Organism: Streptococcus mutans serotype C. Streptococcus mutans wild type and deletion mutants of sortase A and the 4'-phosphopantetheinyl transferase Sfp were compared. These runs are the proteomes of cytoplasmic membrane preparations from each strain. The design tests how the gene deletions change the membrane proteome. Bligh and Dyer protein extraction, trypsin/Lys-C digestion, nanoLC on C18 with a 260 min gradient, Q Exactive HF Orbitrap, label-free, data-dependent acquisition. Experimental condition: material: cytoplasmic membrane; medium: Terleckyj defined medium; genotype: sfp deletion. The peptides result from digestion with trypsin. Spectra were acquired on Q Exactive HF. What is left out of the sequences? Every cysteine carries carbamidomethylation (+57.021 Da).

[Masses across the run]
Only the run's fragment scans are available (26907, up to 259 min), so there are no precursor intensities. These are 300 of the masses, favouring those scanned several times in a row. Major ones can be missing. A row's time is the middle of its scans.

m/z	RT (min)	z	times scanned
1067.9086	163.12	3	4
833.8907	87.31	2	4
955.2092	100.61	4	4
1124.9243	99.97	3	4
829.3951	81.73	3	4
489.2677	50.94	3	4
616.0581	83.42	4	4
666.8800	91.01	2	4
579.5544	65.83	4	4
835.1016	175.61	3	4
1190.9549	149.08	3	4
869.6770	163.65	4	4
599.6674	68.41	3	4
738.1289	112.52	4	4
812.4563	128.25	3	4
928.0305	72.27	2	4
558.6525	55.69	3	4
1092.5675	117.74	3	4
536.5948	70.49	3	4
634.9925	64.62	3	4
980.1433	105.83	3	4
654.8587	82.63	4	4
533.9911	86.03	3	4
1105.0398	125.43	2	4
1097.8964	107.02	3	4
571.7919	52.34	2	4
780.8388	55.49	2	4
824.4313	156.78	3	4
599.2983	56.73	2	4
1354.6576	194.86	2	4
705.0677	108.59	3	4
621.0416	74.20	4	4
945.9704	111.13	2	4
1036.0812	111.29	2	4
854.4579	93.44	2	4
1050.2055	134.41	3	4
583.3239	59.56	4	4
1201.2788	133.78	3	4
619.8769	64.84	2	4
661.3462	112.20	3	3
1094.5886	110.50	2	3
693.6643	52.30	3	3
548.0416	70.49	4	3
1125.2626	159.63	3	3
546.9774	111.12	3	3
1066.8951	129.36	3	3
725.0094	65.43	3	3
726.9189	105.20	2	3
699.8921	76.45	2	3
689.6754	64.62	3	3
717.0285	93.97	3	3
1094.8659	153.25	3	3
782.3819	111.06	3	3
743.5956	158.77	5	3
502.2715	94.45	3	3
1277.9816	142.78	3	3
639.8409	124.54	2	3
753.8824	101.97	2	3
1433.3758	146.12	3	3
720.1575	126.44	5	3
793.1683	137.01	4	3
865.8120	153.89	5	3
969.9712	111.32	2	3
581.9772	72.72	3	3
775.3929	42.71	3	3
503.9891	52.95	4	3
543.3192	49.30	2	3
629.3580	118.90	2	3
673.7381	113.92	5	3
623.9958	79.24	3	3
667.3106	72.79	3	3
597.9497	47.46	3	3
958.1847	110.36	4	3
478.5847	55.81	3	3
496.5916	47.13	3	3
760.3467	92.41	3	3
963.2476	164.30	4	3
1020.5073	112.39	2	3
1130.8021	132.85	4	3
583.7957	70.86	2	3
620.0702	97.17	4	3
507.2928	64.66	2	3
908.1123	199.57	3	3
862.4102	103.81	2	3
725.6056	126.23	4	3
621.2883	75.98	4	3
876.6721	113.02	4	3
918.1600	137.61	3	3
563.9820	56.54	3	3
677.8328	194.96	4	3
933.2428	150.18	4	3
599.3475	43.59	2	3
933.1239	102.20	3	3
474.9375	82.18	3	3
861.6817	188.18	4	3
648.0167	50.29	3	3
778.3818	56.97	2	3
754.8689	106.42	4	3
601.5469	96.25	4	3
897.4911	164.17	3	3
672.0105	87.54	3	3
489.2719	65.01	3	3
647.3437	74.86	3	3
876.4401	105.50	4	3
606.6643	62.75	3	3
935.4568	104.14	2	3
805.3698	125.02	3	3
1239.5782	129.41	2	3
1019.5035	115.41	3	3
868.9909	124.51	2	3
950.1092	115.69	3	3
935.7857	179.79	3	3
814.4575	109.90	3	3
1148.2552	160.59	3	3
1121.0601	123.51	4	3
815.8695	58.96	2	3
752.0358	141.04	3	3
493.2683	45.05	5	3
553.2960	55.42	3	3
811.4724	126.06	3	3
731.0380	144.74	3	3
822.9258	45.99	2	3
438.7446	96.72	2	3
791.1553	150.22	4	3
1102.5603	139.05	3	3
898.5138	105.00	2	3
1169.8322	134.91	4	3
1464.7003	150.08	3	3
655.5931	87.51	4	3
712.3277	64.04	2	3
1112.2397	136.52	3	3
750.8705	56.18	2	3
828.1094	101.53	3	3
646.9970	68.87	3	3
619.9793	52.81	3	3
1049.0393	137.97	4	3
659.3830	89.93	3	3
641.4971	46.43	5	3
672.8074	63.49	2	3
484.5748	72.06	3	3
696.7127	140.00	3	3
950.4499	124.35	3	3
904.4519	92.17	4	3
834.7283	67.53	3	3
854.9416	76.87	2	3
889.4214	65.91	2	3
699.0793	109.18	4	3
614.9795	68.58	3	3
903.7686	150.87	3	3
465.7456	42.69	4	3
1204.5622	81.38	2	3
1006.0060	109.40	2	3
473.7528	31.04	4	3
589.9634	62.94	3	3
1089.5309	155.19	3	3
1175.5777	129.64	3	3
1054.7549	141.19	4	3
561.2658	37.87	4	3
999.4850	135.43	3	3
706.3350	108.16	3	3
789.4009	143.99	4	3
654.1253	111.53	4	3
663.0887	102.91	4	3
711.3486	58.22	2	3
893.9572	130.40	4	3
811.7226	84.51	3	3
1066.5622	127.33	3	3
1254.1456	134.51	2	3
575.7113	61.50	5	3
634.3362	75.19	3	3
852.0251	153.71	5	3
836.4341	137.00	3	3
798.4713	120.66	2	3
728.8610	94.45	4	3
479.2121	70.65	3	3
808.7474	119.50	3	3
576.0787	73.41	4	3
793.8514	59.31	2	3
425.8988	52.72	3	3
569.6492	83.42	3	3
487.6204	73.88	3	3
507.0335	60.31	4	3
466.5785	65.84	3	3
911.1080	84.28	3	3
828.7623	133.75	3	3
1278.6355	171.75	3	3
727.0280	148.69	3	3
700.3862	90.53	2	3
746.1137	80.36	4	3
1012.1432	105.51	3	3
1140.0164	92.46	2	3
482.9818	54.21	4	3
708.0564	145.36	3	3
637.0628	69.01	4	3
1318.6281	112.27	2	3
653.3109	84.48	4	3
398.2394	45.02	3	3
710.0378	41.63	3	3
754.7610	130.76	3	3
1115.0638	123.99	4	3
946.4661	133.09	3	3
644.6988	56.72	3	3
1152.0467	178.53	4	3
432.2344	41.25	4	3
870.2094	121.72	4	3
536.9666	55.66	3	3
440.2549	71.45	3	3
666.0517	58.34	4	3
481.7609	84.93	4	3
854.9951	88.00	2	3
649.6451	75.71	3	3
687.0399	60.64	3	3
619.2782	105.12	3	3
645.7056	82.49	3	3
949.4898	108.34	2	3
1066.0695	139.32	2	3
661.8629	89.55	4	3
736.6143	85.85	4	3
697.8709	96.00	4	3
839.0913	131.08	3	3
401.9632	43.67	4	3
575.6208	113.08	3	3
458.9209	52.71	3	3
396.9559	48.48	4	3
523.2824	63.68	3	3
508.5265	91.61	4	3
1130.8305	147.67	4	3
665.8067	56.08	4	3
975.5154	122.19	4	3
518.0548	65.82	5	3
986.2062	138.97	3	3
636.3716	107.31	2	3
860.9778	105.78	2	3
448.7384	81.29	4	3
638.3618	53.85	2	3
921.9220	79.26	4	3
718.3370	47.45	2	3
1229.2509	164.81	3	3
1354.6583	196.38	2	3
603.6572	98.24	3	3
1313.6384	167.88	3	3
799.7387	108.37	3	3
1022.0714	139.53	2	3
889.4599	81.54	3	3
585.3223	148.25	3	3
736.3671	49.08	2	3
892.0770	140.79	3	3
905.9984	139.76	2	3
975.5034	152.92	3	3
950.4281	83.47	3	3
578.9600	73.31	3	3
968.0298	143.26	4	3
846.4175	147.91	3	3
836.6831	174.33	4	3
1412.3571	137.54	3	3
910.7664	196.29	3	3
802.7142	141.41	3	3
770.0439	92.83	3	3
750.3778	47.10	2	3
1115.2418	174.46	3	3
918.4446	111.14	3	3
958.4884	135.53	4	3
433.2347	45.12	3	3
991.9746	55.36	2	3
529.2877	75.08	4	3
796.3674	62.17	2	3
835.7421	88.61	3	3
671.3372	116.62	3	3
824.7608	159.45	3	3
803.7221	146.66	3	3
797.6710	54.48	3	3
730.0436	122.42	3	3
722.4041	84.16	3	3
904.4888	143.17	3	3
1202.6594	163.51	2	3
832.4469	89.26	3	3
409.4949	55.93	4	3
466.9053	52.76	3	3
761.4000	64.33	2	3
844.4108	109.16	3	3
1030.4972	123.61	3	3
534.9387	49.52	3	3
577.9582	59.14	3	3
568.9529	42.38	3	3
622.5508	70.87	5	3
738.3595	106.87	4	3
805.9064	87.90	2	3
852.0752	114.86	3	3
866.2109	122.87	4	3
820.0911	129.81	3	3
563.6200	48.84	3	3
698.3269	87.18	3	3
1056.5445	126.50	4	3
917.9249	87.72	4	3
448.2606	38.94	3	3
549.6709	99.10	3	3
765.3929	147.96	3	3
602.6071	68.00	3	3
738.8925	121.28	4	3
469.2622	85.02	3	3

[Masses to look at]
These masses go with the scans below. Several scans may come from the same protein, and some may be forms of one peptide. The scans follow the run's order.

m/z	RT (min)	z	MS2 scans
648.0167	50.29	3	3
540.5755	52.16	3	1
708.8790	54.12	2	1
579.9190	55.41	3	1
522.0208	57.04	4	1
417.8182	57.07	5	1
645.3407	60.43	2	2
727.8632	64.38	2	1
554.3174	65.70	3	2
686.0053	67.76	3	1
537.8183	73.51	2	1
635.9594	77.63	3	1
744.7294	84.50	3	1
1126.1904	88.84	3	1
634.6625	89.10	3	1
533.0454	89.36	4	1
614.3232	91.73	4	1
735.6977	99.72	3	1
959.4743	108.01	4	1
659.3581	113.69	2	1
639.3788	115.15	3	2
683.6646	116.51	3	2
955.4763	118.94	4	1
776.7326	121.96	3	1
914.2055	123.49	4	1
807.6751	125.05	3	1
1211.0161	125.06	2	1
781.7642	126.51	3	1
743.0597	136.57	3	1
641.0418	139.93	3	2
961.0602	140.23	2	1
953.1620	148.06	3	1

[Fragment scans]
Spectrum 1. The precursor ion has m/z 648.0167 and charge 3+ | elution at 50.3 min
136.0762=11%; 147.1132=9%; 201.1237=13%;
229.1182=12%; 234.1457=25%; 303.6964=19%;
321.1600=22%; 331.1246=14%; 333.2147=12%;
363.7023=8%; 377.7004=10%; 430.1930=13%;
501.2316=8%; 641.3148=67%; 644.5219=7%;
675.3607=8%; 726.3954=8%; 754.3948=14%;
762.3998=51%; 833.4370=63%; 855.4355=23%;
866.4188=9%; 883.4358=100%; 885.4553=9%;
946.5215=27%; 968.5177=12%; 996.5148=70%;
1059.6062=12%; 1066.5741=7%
Fragment matches: 147.11 [y1], 234.15 [y2], 333.21 [y3], 675.36 [y6], 762.40 [y7], 833.44 [y8], 946.52 [y9], 1059.61 [y10], 641.31 [b5], 321.16 [b5 2+], 754.39 [b6], 377.70 [b6 2+], 883.44 [b7], 996.51 [b8], 866.42 [b7-NH3], 331.12 [SEN internal], 430.19 [SENV internal]
Rank 1: RQQNNIELIASENVVSK [very high, 99%]

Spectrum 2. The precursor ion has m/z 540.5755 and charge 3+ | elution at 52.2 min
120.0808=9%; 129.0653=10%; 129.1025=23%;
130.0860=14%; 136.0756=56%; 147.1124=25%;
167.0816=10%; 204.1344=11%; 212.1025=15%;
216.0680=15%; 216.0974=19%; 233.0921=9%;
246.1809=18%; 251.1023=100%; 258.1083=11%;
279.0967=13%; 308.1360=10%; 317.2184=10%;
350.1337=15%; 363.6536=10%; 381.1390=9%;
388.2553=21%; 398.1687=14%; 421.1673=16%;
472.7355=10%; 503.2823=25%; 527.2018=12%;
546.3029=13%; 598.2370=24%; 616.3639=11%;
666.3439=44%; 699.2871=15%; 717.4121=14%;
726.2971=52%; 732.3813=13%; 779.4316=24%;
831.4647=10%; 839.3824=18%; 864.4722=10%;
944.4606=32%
Fragment matches: 147.11 [y1], 246.18 [y2], 546.30 [y4], 732.38 [y5], 944.46 [y7], 472.74 [y7 2+], 279.10 [b2], 129.10 [y1-H2O], 130.09 [y1-NH3], 251.10 [a2], 398.17 [PNGE internal], 699.29 [PDWHY internal], 136.08 [imm Y]
Rank 1: DYPNGEPDWHYVK [very high, 99%]
Likely interfering peptide: CSAHAAQILYDAAVK (3+), giving 317.22 [y3], 388.26 [y4], 503.28 [y5], 527.20 [b5], 598.24 [b6], 666.34 [y6], 726.30 [b7], 779.43 [y7], 839.38 [b8]

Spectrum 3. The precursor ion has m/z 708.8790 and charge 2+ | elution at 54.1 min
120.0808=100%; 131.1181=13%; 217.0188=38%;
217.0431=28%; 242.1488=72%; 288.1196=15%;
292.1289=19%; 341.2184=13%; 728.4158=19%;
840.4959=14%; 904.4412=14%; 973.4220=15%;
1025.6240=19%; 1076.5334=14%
Fragment matches: 1076.53 [y11], 242.15 [b2], 341.22 [b3]
Rank 1: IQVVADALNAM(ox)GAK [low, 60%]

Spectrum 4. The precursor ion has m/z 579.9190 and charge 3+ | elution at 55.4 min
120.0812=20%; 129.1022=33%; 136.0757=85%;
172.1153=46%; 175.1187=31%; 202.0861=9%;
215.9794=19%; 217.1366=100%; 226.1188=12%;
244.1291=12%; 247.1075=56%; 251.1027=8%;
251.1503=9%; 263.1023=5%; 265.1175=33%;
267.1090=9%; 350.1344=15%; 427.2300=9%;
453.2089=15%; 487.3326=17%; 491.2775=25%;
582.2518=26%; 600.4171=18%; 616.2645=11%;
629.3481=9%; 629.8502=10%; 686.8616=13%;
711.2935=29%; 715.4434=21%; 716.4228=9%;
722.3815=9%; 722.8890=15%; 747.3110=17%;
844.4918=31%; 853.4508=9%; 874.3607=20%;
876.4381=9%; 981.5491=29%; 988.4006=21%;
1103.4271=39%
Fragment matches: 175.12 [y1], 453.21 [y3], 582.25 [y4], 711.29 [y5], 874.36 [y6], 988.40 [y7], 1103.43 [y8], 616.26 [y9 2+], 747.31 [y11 2+], 217.14 [a2], 244.13 [DK internal], 263.10 [FD internal], 120.08 [imm F], 136.08 [imm Y]
Rank 1: MIFDKDNYEEYDR [very high, 99%]
Likely interfering peptide: EYADYLHEDLAIRK (3+), giving 487.33 [y4], 600.42 [y5], 715.44 [y6], 844.49 [y7], 981.55 [y8]

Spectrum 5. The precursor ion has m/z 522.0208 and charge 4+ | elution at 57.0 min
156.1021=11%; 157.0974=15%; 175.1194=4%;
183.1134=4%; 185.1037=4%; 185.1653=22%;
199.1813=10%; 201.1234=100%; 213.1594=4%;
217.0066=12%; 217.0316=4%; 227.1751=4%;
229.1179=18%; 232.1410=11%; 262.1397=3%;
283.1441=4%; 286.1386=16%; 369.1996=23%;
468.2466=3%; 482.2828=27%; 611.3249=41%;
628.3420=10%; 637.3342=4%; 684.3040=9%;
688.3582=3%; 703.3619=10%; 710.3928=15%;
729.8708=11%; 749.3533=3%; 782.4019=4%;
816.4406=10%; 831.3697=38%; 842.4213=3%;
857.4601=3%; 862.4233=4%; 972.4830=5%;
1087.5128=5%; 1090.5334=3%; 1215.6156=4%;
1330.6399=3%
Fragment matches: 175.12 [y1], 232.14 [y2], 369.20 [y3], 185.10 [y3 2+], 482.28 [y4], 611.32 [y5], 710.39 [y6], 857.46 [y7], 972.48 [y8], 1087.51 [y9], 1215.62 [y10], 1330.64 [y11], 729.87 [y12 2+], 229.12 [b2], 286.14 [b3], 842.42 [y14-NH3 2+], 201.12 [a2], 157.10 [GV internal]
Rank 1: DLGVEIKDKDDFVEIHGR [very high, 99%]

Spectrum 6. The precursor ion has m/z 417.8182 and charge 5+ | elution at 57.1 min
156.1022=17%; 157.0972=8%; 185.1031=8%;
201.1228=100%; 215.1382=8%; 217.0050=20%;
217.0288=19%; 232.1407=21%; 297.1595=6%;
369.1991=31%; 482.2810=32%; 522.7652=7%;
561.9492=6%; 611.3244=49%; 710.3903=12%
Same neutral mass as scan 5, at another charge and at about the same time. The peaks in common include that scan's y2, y3, y3 2+, y4, y5 and y6.
Fragment matches: 232.14 [y2], 369.20 [y3], 185.10 [y3 2+], 482.28 [y4], 611.32 [y5], 710.39 [y6], 297.16 [y5-H2O 2+], 201.12 [a2], 157.10 [GV internal]
Rank 1: DLGVEIKDKDDFVEIHGR [high, 90%]

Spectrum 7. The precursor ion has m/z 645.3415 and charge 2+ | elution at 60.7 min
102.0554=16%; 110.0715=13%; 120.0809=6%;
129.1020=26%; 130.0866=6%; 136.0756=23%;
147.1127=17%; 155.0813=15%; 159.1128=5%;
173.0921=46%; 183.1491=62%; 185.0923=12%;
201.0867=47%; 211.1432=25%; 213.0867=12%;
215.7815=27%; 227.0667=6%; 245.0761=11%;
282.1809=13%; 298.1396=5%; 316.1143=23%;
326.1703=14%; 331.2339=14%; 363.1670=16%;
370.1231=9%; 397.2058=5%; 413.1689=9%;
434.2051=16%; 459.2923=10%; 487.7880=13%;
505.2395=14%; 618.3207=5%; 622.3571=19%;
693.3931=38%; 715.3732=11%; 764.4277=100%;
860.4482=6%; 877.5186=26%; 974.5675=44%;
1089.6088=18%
Fragment matches: 147.11 [y1], 331.23 [y3], 459.29 [y4], 622.36 [y5], 693.39 [y6], 764.43 [y7], 877.52 [y8], 974.57 [y9], 487.79 [y9 2+], 201.09 [b2], 316.11 [b3], 413.17 [b4], 129.10 [y1-H2O], 130.09 [y1-NH3], 173.09 [a2], 183.15 [PI-CO internal], 185.09 [DP-CO internal], 211.14 [PI internal], 213.09 [DP internal], 227.07 [ED-H2O internal], 245.08 [ED internal], 282.18 [PIA internal], 326.17 [DPI internal], 363.17 [AYQ internal], 397.21 [DPIA internal], 434.21 [AAYQ internal], 102.06 [imm E], 136.08 [imm Y]
Rank 1: AEDPIAAYQAIK [very high, 99%]

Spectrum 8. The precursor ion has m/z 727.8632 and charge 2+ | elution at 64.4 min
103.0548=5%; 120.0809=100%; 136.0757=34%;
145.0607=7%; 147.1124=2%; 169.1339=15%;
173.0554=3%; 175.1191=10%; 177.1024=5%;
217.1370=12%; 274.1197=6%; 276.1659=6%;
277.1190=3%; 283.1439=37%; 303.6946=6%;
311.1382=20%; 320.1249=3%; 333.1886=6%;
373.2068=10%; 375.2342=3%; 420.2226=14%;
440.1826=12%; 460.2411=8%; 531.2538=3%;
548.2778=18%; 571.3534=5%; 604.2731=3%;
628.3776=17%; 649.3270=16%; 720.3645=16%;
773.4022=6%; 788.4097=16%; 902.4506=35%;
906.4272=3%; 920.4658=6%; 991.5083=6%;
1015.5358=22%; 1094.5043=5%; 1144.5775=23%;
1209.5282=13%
Fragment matches: 175.12 [y1], 276.17 [y2], 375.23 [y3], 571.35 [y5], 628.38 [y6], 788.41 [y7], 902.45 [y8], 1015.54 [y9], 1144.58 [y10], 311.14 [b2], 440.18 [b3], 283.14 [a2], 277.12 [FE internal], 120.08 [imm F], 136.08 [imm Y]
Rank 1: YFEINCGPVVTR [high, 90%]

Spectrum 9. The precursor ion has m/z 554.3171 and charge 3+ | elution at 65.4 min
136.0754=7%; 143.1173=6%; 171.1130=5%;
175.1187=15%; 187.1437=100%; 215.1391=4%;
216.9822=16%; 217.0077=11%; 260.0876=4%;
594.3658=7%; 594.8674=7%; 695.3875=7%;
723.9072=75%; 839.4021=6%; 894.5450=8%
Fragment matches: 175.12 [y1], 594.37 [y10 2+], 695.39 [y12 2+], 723.91 [y13 2+], 215.14 [b2], 894.55 [y8-NH3], 187.14 [a2], 143.12 [IG-CO internal], 171.11 [IG internal], 260.09 [GSD internal], 136.08 [imm Y], 594.87 [y10 2+ iso1]
Rank 1: TIGSDYIVLGRPITR [high, 90%]

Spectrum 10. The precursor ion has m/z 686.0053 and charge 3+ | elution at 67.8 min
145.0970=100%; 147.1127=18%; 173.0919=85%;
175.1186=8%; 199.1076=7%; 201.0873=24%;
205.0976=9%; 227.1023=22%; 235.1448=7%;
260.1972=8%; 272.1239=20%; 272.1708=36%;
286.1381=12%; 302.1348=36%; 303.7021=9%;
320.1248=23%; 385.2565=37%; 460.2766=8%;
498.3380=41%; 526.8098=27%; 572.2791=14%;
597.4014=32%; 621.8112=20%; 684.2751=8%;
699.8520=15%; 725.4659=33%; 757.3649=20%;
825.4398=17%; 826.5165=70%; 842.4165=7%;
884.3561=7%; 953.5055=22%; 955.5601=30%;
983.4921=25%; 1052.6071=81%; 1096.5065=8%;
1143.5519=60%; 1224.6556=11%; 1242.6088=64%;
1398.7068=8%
Fragment matches: 147.11 [y1], 260.20 [y2], 460.28 [y4], 825.44 [y7], 1143.55 [y10], 572.28 [y10 2+], 1242.61 [y11], 621.81 [y11 2+], 1398.71 [y13], 699.85 [y13 2+], 757.36 [y14 2+], 842.42 [y16 2+], 173.09 [b2], 302.13 [b3], 145.10 [a2], 201.09 [AE internal], 272.12 [AEA internal], 286.14 [GLD internal]
Rank 1: TAEAGLDGVVCSAHEVEAIK [very high, 99%]
Likely interfering peptide: FGDPETQVILPR (2+), giving 175.12 [y1], 205.10 [b2], 272.17 [y2], 320.12 [b3], 385.26 [y3], 498.34 [y4], 725.47 [y6], 826.52 [y7], 955.56 [y8], 1052.61 [y9], 1224.66 [y11]

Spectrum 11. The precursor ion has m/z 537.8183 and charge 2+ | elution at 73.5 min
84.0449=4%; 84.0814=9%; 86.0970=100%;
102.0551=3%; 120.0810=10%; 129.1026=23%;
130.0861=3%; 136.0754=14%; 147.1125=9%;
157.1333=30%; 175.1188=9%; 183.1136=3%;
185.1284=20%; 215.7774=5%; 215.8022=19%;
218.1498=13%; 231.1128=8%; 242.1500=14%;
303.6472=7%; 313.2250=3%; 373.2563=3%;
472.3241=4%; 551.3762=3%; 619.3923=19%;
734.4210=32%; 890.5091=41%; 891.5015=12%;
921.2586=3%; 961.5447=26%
Fragment matches: 175.12 [y1], 373.26 [y3], 472.32 [y4], 619.39 [y5], 734.42 [y6], 890.51 [y8], 961.54 [y9], 185.13 [b2], 242.15 [b3], 157.13 [a2], 86.10 [imm L/I], 120.08 [imm F]
Rank 1: IAGVDFVVVR [very high, 99%]

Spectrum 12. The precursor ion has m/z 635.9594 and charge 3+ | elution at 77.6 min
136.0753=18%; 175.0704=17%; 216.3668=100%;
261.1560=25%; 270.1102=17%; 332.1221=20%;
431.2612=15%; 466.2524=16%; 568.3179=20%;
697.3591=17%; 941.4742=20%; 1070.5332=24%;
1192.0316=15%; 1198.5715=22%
Fragment matches: 261.16 [y2], 431.26 [y4], 568.32 [y5], 697.36 [y6], 941.47 [y8], 1070.53 [y9], 1198.57 [y11], 332.12 [b3-H2O], 175.07 [a2]
Rank 1: DSFGETAGAEMIEHAVNK [high, 90%]

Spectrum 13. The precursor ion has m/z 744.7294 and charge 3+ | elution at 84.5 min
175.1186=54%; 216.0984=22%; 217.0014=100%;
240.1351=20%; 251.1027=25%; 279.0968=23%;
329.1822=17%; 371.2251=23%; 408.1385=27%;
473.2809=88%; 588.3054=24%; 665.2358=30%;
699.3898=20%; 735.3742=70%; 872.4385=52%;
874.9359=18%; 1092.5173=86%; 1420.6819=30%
Fragment matches: 175.12 [y1], 473.28 [y4], 588.31 [y5], 735.37 [y6], 872.44 [y7], 1092.52 [y9], 1420.68 [y12], 874.94 [y15 2+], 371.23 [b3], 699.39 [b6], 240.14 [b2-H2O], 216.10 [SQ internal], 329.18 [ISQ internal]
Rank 1: KELISQLTNLGYHFDGLQR [very high, 99%]

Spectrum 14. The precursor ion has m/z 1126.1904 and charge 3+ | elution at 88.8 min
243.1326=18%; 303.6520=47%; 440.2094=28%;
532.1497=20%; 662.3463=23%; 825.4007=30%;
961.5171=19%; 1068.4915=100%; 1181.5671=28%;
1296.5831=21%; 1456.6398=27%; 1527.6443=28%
Fragment matches: 662.35 [y6], 825.40 [y7], 1068.49 [y9], 1181.57 [y10], 1296.58 [y11], 1456.64 [y12], 1527.64 [y13], 243.13 [b2], 440.21 [b5-H2O]
Rank 1: ELTGGIYFGQHTLTENSACDINEYSASEIR isolated at M+1 [high, 85%]

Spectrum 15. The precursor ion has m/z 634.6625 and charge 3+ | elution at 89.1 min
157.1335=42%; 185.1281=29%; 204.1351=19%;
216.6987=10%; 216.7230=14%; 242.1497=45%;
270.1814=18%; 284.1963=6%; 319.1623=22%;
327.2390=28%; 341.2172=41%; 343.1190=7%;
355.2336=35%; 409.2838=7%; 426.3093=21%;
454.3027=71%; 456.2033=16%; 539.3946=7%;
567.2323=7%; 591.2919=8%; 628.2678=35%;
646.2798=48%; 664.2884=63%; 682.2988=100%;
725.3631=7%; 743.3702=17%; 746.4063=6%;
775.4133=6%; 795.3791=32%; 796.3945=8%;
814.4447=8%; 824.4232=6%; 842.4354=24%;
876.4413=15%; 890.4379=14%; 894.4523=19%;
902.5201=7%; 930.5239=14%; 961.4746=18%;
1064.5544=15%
Fragment matches: 591.29 [y6], 775.41 [y8], 890.44 [y9], 961.47 [y10], 743.37 [b6], 842.44 [b7], 725.36 [b6-H2O], 824.42 [b7-H2O], 814.44 [a7]
Rank 1: ETDRIQVVADALNAMGAK [high, 90%]

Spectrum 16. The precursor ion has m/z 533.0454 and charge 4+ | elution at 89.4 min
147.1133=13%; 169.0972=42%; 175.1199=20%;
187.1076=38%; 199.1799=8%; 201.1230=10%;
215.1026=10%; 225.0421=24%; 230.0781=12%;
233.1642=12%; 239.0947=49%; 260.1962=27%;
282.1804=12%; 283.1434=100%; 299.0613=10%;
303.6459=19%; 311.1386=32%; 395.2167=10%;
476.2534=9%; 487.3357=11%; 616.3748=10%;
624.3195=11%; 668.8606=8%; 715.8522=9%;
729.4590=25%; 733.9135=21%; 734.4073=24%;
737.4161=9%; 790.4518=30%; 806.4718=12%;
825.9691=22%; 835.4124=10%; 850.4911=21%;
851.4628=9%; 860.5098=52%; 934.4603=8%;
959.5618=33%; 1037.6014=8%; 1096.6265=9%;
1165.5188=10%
Fragment matches: 175.12 [y1], 487.34 [y4], 616.37 [y5], 729.46 [y6], 860.51 [y7], 959.56 [y8], 1096.63 [y9], 733.91 [y12 2+], 790.45 [y13 2+], 825.97 [y14 2+], 311.14 [b2], 668.86 [y11-NH3 2+], 283.14 [a2], 169.10 [AP internal], 282.18 [PAL internal]
Rank 1: FYAPALLQEHVMLEALKR [very high, 99%]

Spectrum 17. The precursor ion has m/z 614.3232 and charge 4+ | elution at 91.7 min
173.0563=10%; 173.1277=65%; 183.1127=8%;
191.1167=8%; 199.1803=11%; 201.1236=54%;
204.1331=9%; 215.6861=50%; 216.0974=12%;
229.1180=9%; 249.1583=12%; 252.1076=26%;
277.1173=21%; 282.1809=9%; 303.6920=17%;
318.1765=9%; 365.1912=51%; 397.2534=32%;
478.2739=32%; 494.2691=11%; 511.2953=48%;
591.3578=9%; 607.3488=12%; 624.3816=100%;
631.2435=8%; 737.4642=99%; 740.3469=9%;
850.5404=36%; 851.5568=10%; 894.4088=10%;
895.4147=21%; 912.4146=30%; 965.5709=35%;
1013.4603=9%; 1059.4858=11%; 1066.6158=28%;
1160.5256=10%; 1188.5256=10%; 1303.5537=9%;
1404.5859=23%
Fragment matches: 397.25 [y3], 511.30 [y4], 624.38 [y5], 737.46 [y6], 850.54 [y7], 965.57 [y8], 1066.62 [y9], 201.12 [b2], 494.27 [y4-NH3], 607.35 [y5-NH3], 183.11 [b2-H2O], 173.13 [a2], 216.10 [TN internal], 229.12 [DL internal], 252.11 [NH internal], 277.12 [FE internal], 282.18 [PLA internal], 365.19 [INH internal], 478.27 [LINH internal]
Rank 1: VTTNYDHPLAFETDLLINHLK [high, 90%]

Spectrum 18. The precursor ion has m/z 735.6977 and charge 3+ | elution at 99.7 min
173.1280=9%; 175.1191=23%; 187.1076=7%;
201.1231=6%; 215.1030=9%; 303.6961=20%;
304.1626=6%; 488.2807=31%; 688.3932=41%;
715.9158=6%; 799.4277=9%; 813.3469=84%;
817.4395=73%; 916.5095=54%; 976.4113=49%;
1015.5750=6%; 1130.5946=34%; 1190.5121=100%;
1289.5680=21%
Fragment matches: 175.12 [y1], 304.16 [y2], 488.28 [y4], 688.39 [y6], 817.44 [y7], 916.51 [y8], 1015.58 [y9], 1130.59 [y10], 813.35 [b7], 976.41 [b8], 1190.51 [b10], 1289.57 [b11], 799.43 [y7-H2O], 173.13 [SL-CO internal], 187.11 [VD-CO internal], 201.12 [SL internal], 215.10 [VD internal]
Rank 1: RYYGGTDYVDVVESLAIER [very high, 99%]

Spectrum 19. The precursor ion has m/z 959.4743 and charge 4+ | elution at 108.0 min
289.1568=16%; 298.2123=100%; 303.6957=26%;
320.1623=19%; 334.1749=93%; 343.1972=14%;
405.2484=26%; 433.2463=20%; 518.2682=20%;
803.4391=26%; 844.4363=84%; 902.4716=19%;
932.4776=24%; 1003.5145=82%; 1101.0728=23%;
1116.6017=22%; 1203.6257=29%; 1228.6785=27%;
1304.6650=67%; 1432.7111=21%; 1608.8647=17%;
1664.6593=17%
Fragment matches: 518.27 [y4], 803.44 [y7], 932.48 [y8], 1003.51 [y9], 1116.60 [y10], 1203.63 [y11], 1304.67 [y12], 1432.71 [y13], 298.21 [b3], 343.20 [TQL internal]
Rank 1: LIAVTQLTSTSEEQM(ox)HDFQNIQTSLAESVVHYAK [low, 60%]

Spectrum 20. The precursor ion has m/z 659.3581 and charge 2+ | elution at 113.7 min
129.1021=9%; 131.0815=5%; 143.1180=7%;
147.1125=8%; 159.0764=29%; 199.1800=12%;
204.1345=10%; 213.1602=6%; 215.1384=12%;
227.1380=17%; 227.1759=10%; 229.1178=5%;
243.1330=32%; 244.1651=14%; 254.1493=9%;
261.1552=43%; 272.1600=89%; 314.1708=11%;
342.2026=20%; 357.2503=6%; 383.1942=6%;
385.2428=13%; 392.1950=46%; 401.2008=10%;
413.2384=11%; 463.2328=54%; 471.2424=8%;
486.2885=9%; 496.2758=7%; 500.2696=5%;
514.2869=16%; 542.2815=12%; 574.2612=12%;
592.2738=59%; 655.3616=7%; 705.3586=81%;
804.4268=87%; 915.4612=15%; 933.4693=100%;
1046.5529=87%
Fragment matches: 147.11 [y1], 204.13 [y2], 261.16 [y3], 392.20 [y4], 463.23 [y5], 592.27 [y6], 705.36 [y7], 804.43 [y8], 933.47 [y9], 1046.55 [y10], 159.08 [b2], 272.16 [b3], 385.24 [b4], 514.29 [b5], 129.10 [y1-H2O], 574.26 [y6-H2O], 915.46 [y9-H2O], 254.15 [b3-H2O], 496.28 [b5-H2O], 131.08 [a2], 244.17 [a3], 357.25 [a4], 486.29 [a5], 199.18 [IL-CO internal], 213.16 [VI internal], 215.14 [LE-CO internal], 227.18 [IL internal], 229.12 [EV internal], 243.13 [LE internal], 314.17 [IEA internal], 342.20 [LEV internal], 413.24 [GILE internal], 471.24 [EVIE internal]
Rank 1: TGILEVIEAMGGK [very high, 99%]

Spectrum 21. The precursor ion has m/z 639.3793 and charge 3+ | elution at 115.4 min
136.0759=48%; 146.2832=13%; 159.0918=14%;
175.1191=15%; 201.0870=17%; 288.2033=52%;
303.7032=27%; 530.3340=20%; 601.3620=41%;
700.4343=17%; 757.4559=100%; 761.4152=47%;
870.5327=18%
Fragment matches: 175.12 [y1], 288.20 [y2], 530.33 [y4], 601.36 [y5], 700.43 [y6], 757.46 [y7], 870.53 [y8], 761.42 [b7], 201.09 [AE internal], 136.08 [imm Y]
Rank 1: LKGDYLAIATLGVAEIIR [high, 90%]

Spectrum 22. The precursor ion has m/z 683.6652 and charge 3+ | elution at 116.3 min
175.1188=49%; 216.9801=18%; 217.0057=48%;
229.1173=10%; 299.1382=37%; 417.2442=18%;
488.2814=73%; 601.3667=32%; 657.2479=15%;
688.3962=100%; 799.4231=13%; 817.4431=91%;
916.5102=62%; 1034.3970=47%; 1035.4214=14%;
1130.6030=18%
Relative to scan 18, this peptide measures about 156.10 Da lighter. The peaks in common include scan 18's y1, y4, y6, y7, y8 and y10. Shifted by that mass: scan 18's b7 to 657.25 (b6 here), b10 to 1034.40 (b9 here).
Fragment matches: 175.12 [y1], 417.24 [y3], 488.28 [y4], 601.37 [y5], 688.40 [y6], 817.44 [y7], 916.51 [y8], 1130.60 [y10], 657.25 [b6], 1034.40 [b9], 799.42 [y7-H2O], 299.14 [a2], 229.12 [VE internal]
Rank 1: YYGGTDYVDVVESLAIER [very high, 99%]

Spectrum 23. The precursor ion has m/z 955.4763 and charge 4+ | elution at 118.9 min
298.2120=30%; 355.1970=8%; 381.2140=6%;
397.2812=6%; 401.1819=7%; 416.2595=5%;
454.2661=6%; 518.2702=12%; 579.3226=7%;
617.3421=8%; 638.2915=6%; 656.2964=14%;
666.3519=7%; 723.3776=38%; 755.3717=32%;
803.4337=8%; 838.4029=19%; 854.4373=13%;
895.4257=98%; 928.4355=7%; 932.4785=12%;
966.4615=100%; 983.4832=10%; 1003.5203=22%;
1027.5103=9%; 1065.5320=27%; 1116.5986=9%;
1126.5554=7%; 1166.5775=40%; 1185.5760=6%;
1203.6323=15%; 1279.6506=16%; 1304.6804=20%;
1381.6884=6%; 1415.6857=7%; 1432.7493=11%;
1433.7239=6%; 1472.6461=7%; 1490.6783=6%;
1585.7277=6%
Fragment matches: 381.21 [y3], 518.27 [y4], 617.34 [y5], 803.43 [y7], 932.48 [y8], 1003.52 [y9], 1116.60 [y10], 1203.63 [y11], 1304.68 [y12], 1432.75 [y13], 298.21 [b3], 397.28 [b4], 1185.58 [b21-NH3 2+]
Rank 1: LIAVTQLTSTSEEQMHDFQNIQTSLAESVVHYAK [high, 90%]

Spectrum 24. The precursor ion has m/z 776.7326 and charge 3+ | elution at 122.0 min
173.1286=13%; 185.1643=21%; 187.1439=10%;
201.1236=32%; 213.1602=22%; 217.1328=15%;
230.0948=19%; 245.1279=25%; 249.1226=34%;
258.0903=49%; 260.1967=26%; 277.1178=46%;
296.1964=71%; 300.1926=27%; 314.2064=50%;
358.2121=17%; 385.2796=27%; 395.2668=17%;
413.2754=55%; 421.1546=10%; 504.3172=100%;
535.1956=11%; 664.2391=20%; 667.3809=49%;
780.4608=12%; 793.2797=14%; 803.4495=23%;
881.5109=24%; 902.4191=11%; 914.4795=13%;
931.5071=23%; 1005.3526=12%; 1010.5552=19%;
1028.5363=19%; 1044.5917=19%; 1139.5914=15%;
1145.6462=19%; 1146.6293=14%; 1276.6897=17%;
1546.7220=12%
Fragment matches: 260.20 [y2], 504.32 [y4], 667.38 [y5], 780.46 [y6], 881.51 [y7], 1010.56 [y8], 1139.59 [y9], 201.12 [b2], 314.21 [b3], 413.28 [b4], 296.20 [b3-H2O], 395.27 [b4-H2O], 173.13 [a2], 385.28 [a4], 185.16 [IV-CO internal], 213.16 [IV internal], 217.13 [PF-CO internal], 230.09 [PC-CO internal], 245.13 [PF internal], 258.09 [PC internal], 300.19 [SIV internal], 358.21 [PFL internal], 421.15 [PCY internal], 535.20 [PCYN internal], 664.24 [PCYNE internal], 793.28 [PCYNEE internal]
Rank 1: LSIVIPCYNEEETIYPFLK [very high, 99%]

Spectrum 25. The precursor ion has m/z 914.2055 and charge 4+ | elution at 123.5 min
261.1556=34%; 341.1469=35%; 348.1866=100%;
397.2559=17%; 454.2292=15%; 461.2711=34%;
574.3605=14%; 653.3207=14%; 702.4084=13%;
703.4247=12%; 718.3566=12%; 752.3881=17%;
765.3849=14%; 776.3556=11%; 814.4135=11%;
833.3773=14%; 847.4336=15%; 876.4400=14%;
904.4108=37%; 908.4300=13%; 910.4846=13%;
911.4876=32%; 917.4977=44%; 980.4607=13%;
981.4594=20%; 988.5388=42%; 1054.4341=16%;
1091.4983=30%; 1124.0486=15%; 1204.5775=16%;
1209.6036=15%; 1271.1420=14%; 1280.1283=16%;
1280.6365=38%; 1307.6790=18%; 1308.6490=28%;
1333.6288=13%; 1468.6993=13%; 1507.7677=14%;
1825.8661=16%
Fragment matches: none made
Rank 1: no peptide assigned

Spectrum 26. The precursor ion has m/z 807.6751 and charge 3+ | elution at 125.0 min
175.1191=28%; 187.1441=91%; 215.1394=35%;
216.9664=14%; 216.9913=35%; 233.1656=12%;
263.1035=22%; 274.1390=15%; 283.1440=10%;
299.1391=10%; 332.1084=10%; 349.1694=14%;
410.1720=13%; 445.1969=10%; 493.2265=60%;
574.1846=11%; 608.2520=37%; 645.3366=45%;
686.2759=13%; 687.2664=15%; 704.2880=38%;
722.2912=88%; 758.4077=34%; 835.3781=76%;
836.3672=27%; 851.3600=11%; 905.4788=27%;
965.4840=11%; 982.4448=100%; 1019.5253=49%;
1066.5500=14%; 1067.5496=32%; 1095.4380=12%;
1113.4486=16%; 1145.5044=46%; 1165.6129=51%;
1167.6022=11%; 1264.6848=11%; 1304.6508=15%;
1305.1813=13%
Fragment matches: 349.17 [y3], 493.23 [y5], 608.25 [y6], 722.29 [y7], 835.38 [y8], 982.44 [y9], 1145.50 [y10], 704.29 [b6], 851.36 [b7], 1113.45 [b9], 574.18 [b5-NH3], 686.28 [b6-H2O], 687.27 [b6-NH3], 1095.44 [b9-H2O], 263.10 [FD internal], 332.11 [SDE internal], 410.17 [FFD internal]
Rank 1: QMSDELFFDYYFINDGSSDK [very high, 99%]

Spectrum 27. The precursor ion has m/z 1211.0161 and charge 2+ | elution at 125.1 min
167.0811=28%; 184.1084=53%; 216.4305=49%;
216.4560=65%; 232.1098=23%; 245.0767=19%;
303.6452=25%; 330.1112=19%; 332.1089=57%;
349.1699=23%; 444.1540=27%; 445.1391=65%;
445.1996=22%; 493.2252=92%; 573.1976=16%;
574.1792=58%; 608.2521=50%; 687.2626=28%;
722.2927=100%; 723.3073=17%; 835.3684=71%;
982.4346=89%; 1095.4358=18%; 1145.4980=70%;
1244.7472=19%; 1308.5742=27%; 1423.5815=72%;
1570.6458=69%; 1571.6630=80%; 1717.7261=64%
The same neutral mass as scan 26, at another charge and at about the same time. The peaks in common include scan 26's y3, y5, y6, y7, y8, y9 and y10.
Fragment matches: 349.17 [y3], 493.23 [y5], 608.25 [y6], 722.29 [y7], 835.37 [y8], 982.43 [y9], 1145.50 [y10], 1308.57 [y11], 1423.58 [y12], 1570.65 [y13], 1717.73 [y14], 330.11 [b3-NH3], 444.15 [b4-H2O], 445.14 [b4-NH3], 573.20 [b5-H2O], 574.18 [b5-NH3], 687.26 [b6-NH3], 1095.44 [b9-H2O], 232.11 [a2], 245.08 [DE internal], 332.11 [SDE internal]
Rank 1: QMSDELFFDYYFINDGSSDK [very high, 99%]

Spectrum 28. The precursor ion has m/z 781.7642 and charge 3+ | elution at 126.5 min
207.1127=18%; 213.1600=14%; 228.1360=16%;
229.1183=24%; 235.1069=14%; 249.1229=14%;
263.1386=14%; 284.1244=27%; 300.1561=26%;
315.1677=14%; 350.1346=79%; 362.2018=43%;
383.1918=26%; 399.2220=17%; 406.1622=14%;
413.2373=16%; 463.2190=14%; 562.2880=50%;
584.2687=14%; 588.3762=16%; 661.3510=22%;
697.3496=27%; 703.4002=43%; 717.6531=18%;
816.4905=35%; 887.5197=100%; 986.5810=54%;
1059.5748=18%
Fragment matches: 362.20 [y3], 588.38 [y5], 703.40 [y6], 816.49 [y7], 887.52 [y8], 986.58 [y9], 235.11 [b2], 350.13 [b3], 463.22 [b4], 562.29 [b5], 661.35 [b6], 207.11 [a2], 213.16 [IV internal], 228.14 [NL internal], 229.12 [DI internal], 284.12 [PEG internal], 300.16 [ADI internal], 315.17 [SNL internal], 383.19 [VPEG internal], 399.22 [ADIV internal], 413.24 [AIDL internal], 584.27 [PEGVSN internal]
Rank 1: YADIVVPEGVSNLVAIDLINTK [very high, 99%]

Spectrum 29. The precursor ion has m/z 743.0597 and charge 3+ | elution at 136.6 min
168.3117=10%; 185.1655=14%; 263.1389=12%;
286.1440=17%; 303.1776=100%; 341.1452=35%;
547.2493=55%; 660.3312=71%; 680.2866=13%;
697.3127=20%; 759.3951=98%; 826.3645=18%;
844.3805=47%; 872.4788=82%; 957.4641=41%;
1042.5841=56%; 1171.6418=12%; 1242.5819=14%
Fragment matches: 303.18 [y2], 547.25 [y4], 660.33 [y5], 759.40 [y6], 872.48 [y7], 1042.58 [y9], 1171.64 [y10], 697.31 [b6], 844.38 [b7], 957.46 [b8], 1242.58 [b11], 680.29 [b6-NH3], 826.36 [b7-H2O], 341.15 [PQD internal]
Rank 1: QEPQDVFIVEGILVLEDQR [very high, 99%]

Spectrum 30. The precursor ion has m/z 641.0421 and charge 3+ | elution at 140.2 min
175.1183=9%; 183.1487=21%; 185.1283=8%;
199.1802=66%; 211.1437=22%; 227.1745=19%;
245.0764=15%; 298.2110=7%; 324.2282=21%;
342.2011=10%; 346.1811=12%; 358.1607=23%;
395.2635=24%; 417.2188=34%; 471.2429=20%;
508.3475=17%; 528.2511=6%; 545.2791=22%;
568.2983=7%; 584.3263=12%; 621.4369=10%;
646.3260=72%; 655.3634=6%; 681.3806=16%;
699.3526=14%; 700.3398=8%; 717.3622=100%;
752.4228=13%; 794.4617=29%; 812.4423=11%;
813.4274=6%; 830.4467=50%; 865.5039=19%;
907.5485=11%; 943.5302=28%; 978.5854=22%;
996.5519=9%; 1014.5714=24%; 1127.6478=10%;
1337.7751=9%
Fragment matches: 175.12 [y1], 346.18 [y3], 417.22 [y4], 545.28 [y5], 646.33 [y6], 717.36 [y7], 830.45 [y8], 943.53 [y9], 1014.57 [y10], 1127.65 [y11], 1337.78 [y13], 227.17 [b2], 342.20 [b3], 471.24 [b4], 584.33 [b5], 681.38 [b6], 794.46 [b7], 907.55 [b8], 978.59 [b9], 528.25 [y5-NH3], 699.35 [y7-H2O], 700.34 [y7-NH3], 812.44 [y8-H2O], 813.43 [y8-NH3], 996.55 [y10-H2O], 199.18 [a2], 183.15 [LP-CO internal], 185.13 [IA internal], 211.14 [LP internal], 245.08 [DE internal], 298.21 [IIA internal], 324.23 [LPI internal], 358.16 [IDE internal], 395.26 [PIIA internal], 508.35 [PIIAL internal]
Rank 1: LIDELPIIALLATQANGR [very high, 99%]

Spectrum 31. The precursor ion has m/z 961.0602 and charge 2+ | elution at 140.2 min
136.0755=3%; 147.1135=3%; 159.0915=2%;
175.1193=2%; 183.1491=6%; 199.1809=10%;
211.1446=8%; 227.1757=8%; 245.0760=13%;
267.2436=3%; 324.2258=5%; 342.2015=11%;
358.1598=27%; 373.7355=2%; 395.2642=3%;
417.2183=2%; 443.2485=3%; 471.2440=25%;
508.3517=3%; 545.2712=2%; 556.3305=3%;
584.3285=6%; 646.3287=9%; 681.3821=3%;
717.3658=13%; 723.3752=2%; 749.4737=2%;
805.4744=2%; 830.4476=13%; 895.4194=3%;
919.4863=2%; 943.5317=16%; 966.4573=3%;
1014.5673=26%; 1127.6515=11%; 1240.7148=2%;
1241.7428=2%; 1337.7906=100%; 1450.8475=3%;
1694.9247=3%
The same neutral mass as scan 30, at another charge and at about the same time. Recurring here: that scan's y5, y6, y7, y8, y9, y10, y11 and y13.
Fragment matches: 175.12 [y1], 417.22 [y4], 545.27 [y5], 646.33 [y6], 717.37 [y7], 830.45 [y8], 943.53 [y9], 1014.57 [y10], 1127.65 [y11], 1337.79 [y13], 1694.92 [y16], 227.18 [b2], 342.20 [b3], 471.24 [b4], 584.33 [b5], 681.38 [b6], 199.18 [a2], 443.25 [a4], 556.33 [a5], 183.15 [LP-CO internal], 211.14 [LP internal], 245.08 [DE internal], 324.23 [LPI internal], 358.16 [IDE internal], 395.26 [PIIA internal], 508.35 [PIIAL internal]
Rank 1: LIDELPIIALLATQANGR [very high, 99%]

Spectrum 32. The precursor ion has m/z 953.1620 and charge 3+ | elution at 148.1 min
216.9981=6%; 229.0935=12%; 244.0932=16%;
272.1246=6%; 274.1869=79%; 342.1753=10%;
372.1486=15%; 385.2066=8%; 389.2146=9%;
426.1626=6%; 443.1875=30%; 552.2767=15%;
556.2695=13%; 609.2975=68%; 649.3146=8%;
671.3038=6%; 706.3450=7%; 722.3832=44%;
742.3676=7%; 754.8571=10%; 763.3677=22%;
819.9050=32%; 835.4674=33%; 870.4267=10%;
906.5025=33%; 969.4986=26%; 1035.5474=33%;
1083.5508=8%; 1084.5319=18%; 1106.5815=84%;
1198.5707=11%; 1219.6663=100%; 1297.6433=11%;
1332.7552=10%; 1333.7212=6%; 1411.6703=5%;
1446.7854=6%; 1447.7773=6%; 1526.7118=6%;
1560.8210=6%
Fragment matches: 1219.67 [y10], 1332.76 [y11], 1084.53 [b10]
Rank 1: QVVGQVNVEMDATPGIDLTRVLAEM(ox)R [very low, 15%]; alternatively QVVGQVNVEM(ox)DATPGIDLTRVLAEMR [very low, 10%]
Positional isomers that this scan does not fully resolve.

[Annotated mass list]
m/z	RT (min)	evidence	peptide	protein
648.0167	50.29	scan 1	RQQNNIELIASENVVSK	glyA
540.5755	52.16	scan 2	DYPNGEPDWHYVK	Aminoacyltransferase FemA (A0AAX1K4X7)
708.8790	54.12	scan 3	IQVVADALNAM(ox)GAK (uncertain)	aroA, if the peptide is right
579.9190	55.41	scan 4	MIFDKDNYEEYDR	glyA
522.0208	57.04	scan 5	DLGVEIKDKDDFVEIHGR	aroA
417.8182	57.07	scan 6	DLGVEIKDKDDFVEIHGR	aroA
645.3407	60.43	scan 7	AEDPIAAYQAIK	pyrF
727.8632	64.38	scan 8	YFEINCGPVVTR	Aminoacyltransferase FemA (A0AAX1K4X7)
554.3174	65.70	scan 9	TIGSDYIVLGRPITR	pyrF
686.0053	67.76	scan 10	TAEAGLDGVVCSAHEVEAIK	pyrF
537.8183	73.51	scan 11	IAGVDFVVVR	leuB
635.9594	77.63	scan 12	DSFGETAGAEMIEHAVNK	leuB
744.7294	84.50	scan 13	KELISQLTNLGYHFDGLQR	Aminoacyltransferase FemA (A0AAX1K4X7)
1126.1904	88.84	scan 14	ELTGGIYFGQHTLTENSACDINEYSASEIR isolated at M+1	leuB
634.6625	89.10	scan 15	ETDRIQVVADALNAMGAK	aroA
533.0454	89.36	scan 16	FYAPALLQEHVMLEALKR	Aminoacyltransferase FemA (A0AAX1K4X7)
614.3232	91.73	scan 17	VTTNYDHPLAFETDLLINHLK	udk
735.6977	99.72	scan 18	RYYGGTDYVDVVESLAIER	glyA
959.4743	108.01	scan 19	LIAVTQLTSTSEEQM(ox)HDFQNIQTSLAESVVHYAK (uncertain)	pyrF, if the peptide is right
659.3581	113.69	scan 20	TGILEVIEAMGGK	aroA
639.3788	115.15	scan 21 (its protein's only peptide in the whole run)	LKGDYLAIATLGVAEIIR	Branched-chain amino acid ABC transporter permease (A0AAX1K2X5) (rests on one peptide)
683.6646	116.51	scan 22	YYGGTDYVDVVESLAIER	glyA
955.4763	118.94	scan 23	LIAVTQLTSTSEEQMHDFQNIQTSLAESVVHYAK	pyrF
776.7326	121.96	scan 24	LSIVIPCYNEEETIYPFLK	Glycosyltransferase family 2 protein (I6L8M3)
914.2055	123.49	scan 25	unknown	-
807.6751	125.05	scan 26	QMSDELFFDYYFINDGSSDK	Glycosyltransferase family 2 protein (I6L8M3)
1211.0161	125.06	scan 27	QMSDELFFDYYFINDGSSDK	Glycosyltransferase family 2 protein (I6L8M3)
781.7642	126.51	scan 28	YADIVVPEGVSNLVAIDLINTK	udk
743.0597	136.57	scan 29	QEPQDVFIVEGILVLEDQR	udk
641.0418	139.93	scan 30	LIDELPIIALLATQANGR	aroA
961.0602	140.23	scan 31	LIDELPIIALLATQANGR	aroA
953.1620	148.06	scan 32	QVVGQVNVEMDATPGIDLTRVLAEM(ox)R (only a guess)	-

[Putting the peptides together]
- Scans 1, 4, 18 and 22: 4 peptides of Serine hydroxymethyltransferase (glyA, Q8DU67). These scans cover residues 1-13, 25-41 and 63-81 of its 420 residues.
- Scans 2, 8, 13 and 16: 4 peptides of Aminoacyltransferase FemA (IGS65_004445, A0AAX1K4X7). These scans cover residues 67-78, 124-155 and 334-351 of its 410 residues.
- Scans 5, 6, 15, 20, 30 and 31: 4 peptides of 3-phosphoshikimate 1-carboxyvinyltransferase (aroA, Q8DUV8). These scans cover residues 57-74, 263-275, 310-327 and 340-357 of its 427 residues. Scan 3 may belong here too.
- Scans 7, 9, 10 and 23: 4 peptides of Orotidine 5'-phosphate decarboxylase (pyrF, Q8DTV1). These scans cover residues 110-143, 145-164 and 199-225 of its 230 residues. Scan 19 may belong here too.
- Scans 11, 12 and 14: 3 peptides of 3-isopropylmalate dehydrogenase (leuB, Q8DTG3). These scans cover residues 122-161 and 299-316 of its 344 residues.
- Scans 17, 28 and 29: 3 peptides of Uridine kinase (udk, Q8DTG1). These scans cover residues 55-75, 102-120 and 179-200 of its 209 residues.
- Scans 24, 26 and 27: 2 peptides of Glycosyltransferase family 2 protein (IGS65_003960, I6L8M3). These scans cover residues 4-22 and 30-49 of its 308 residues.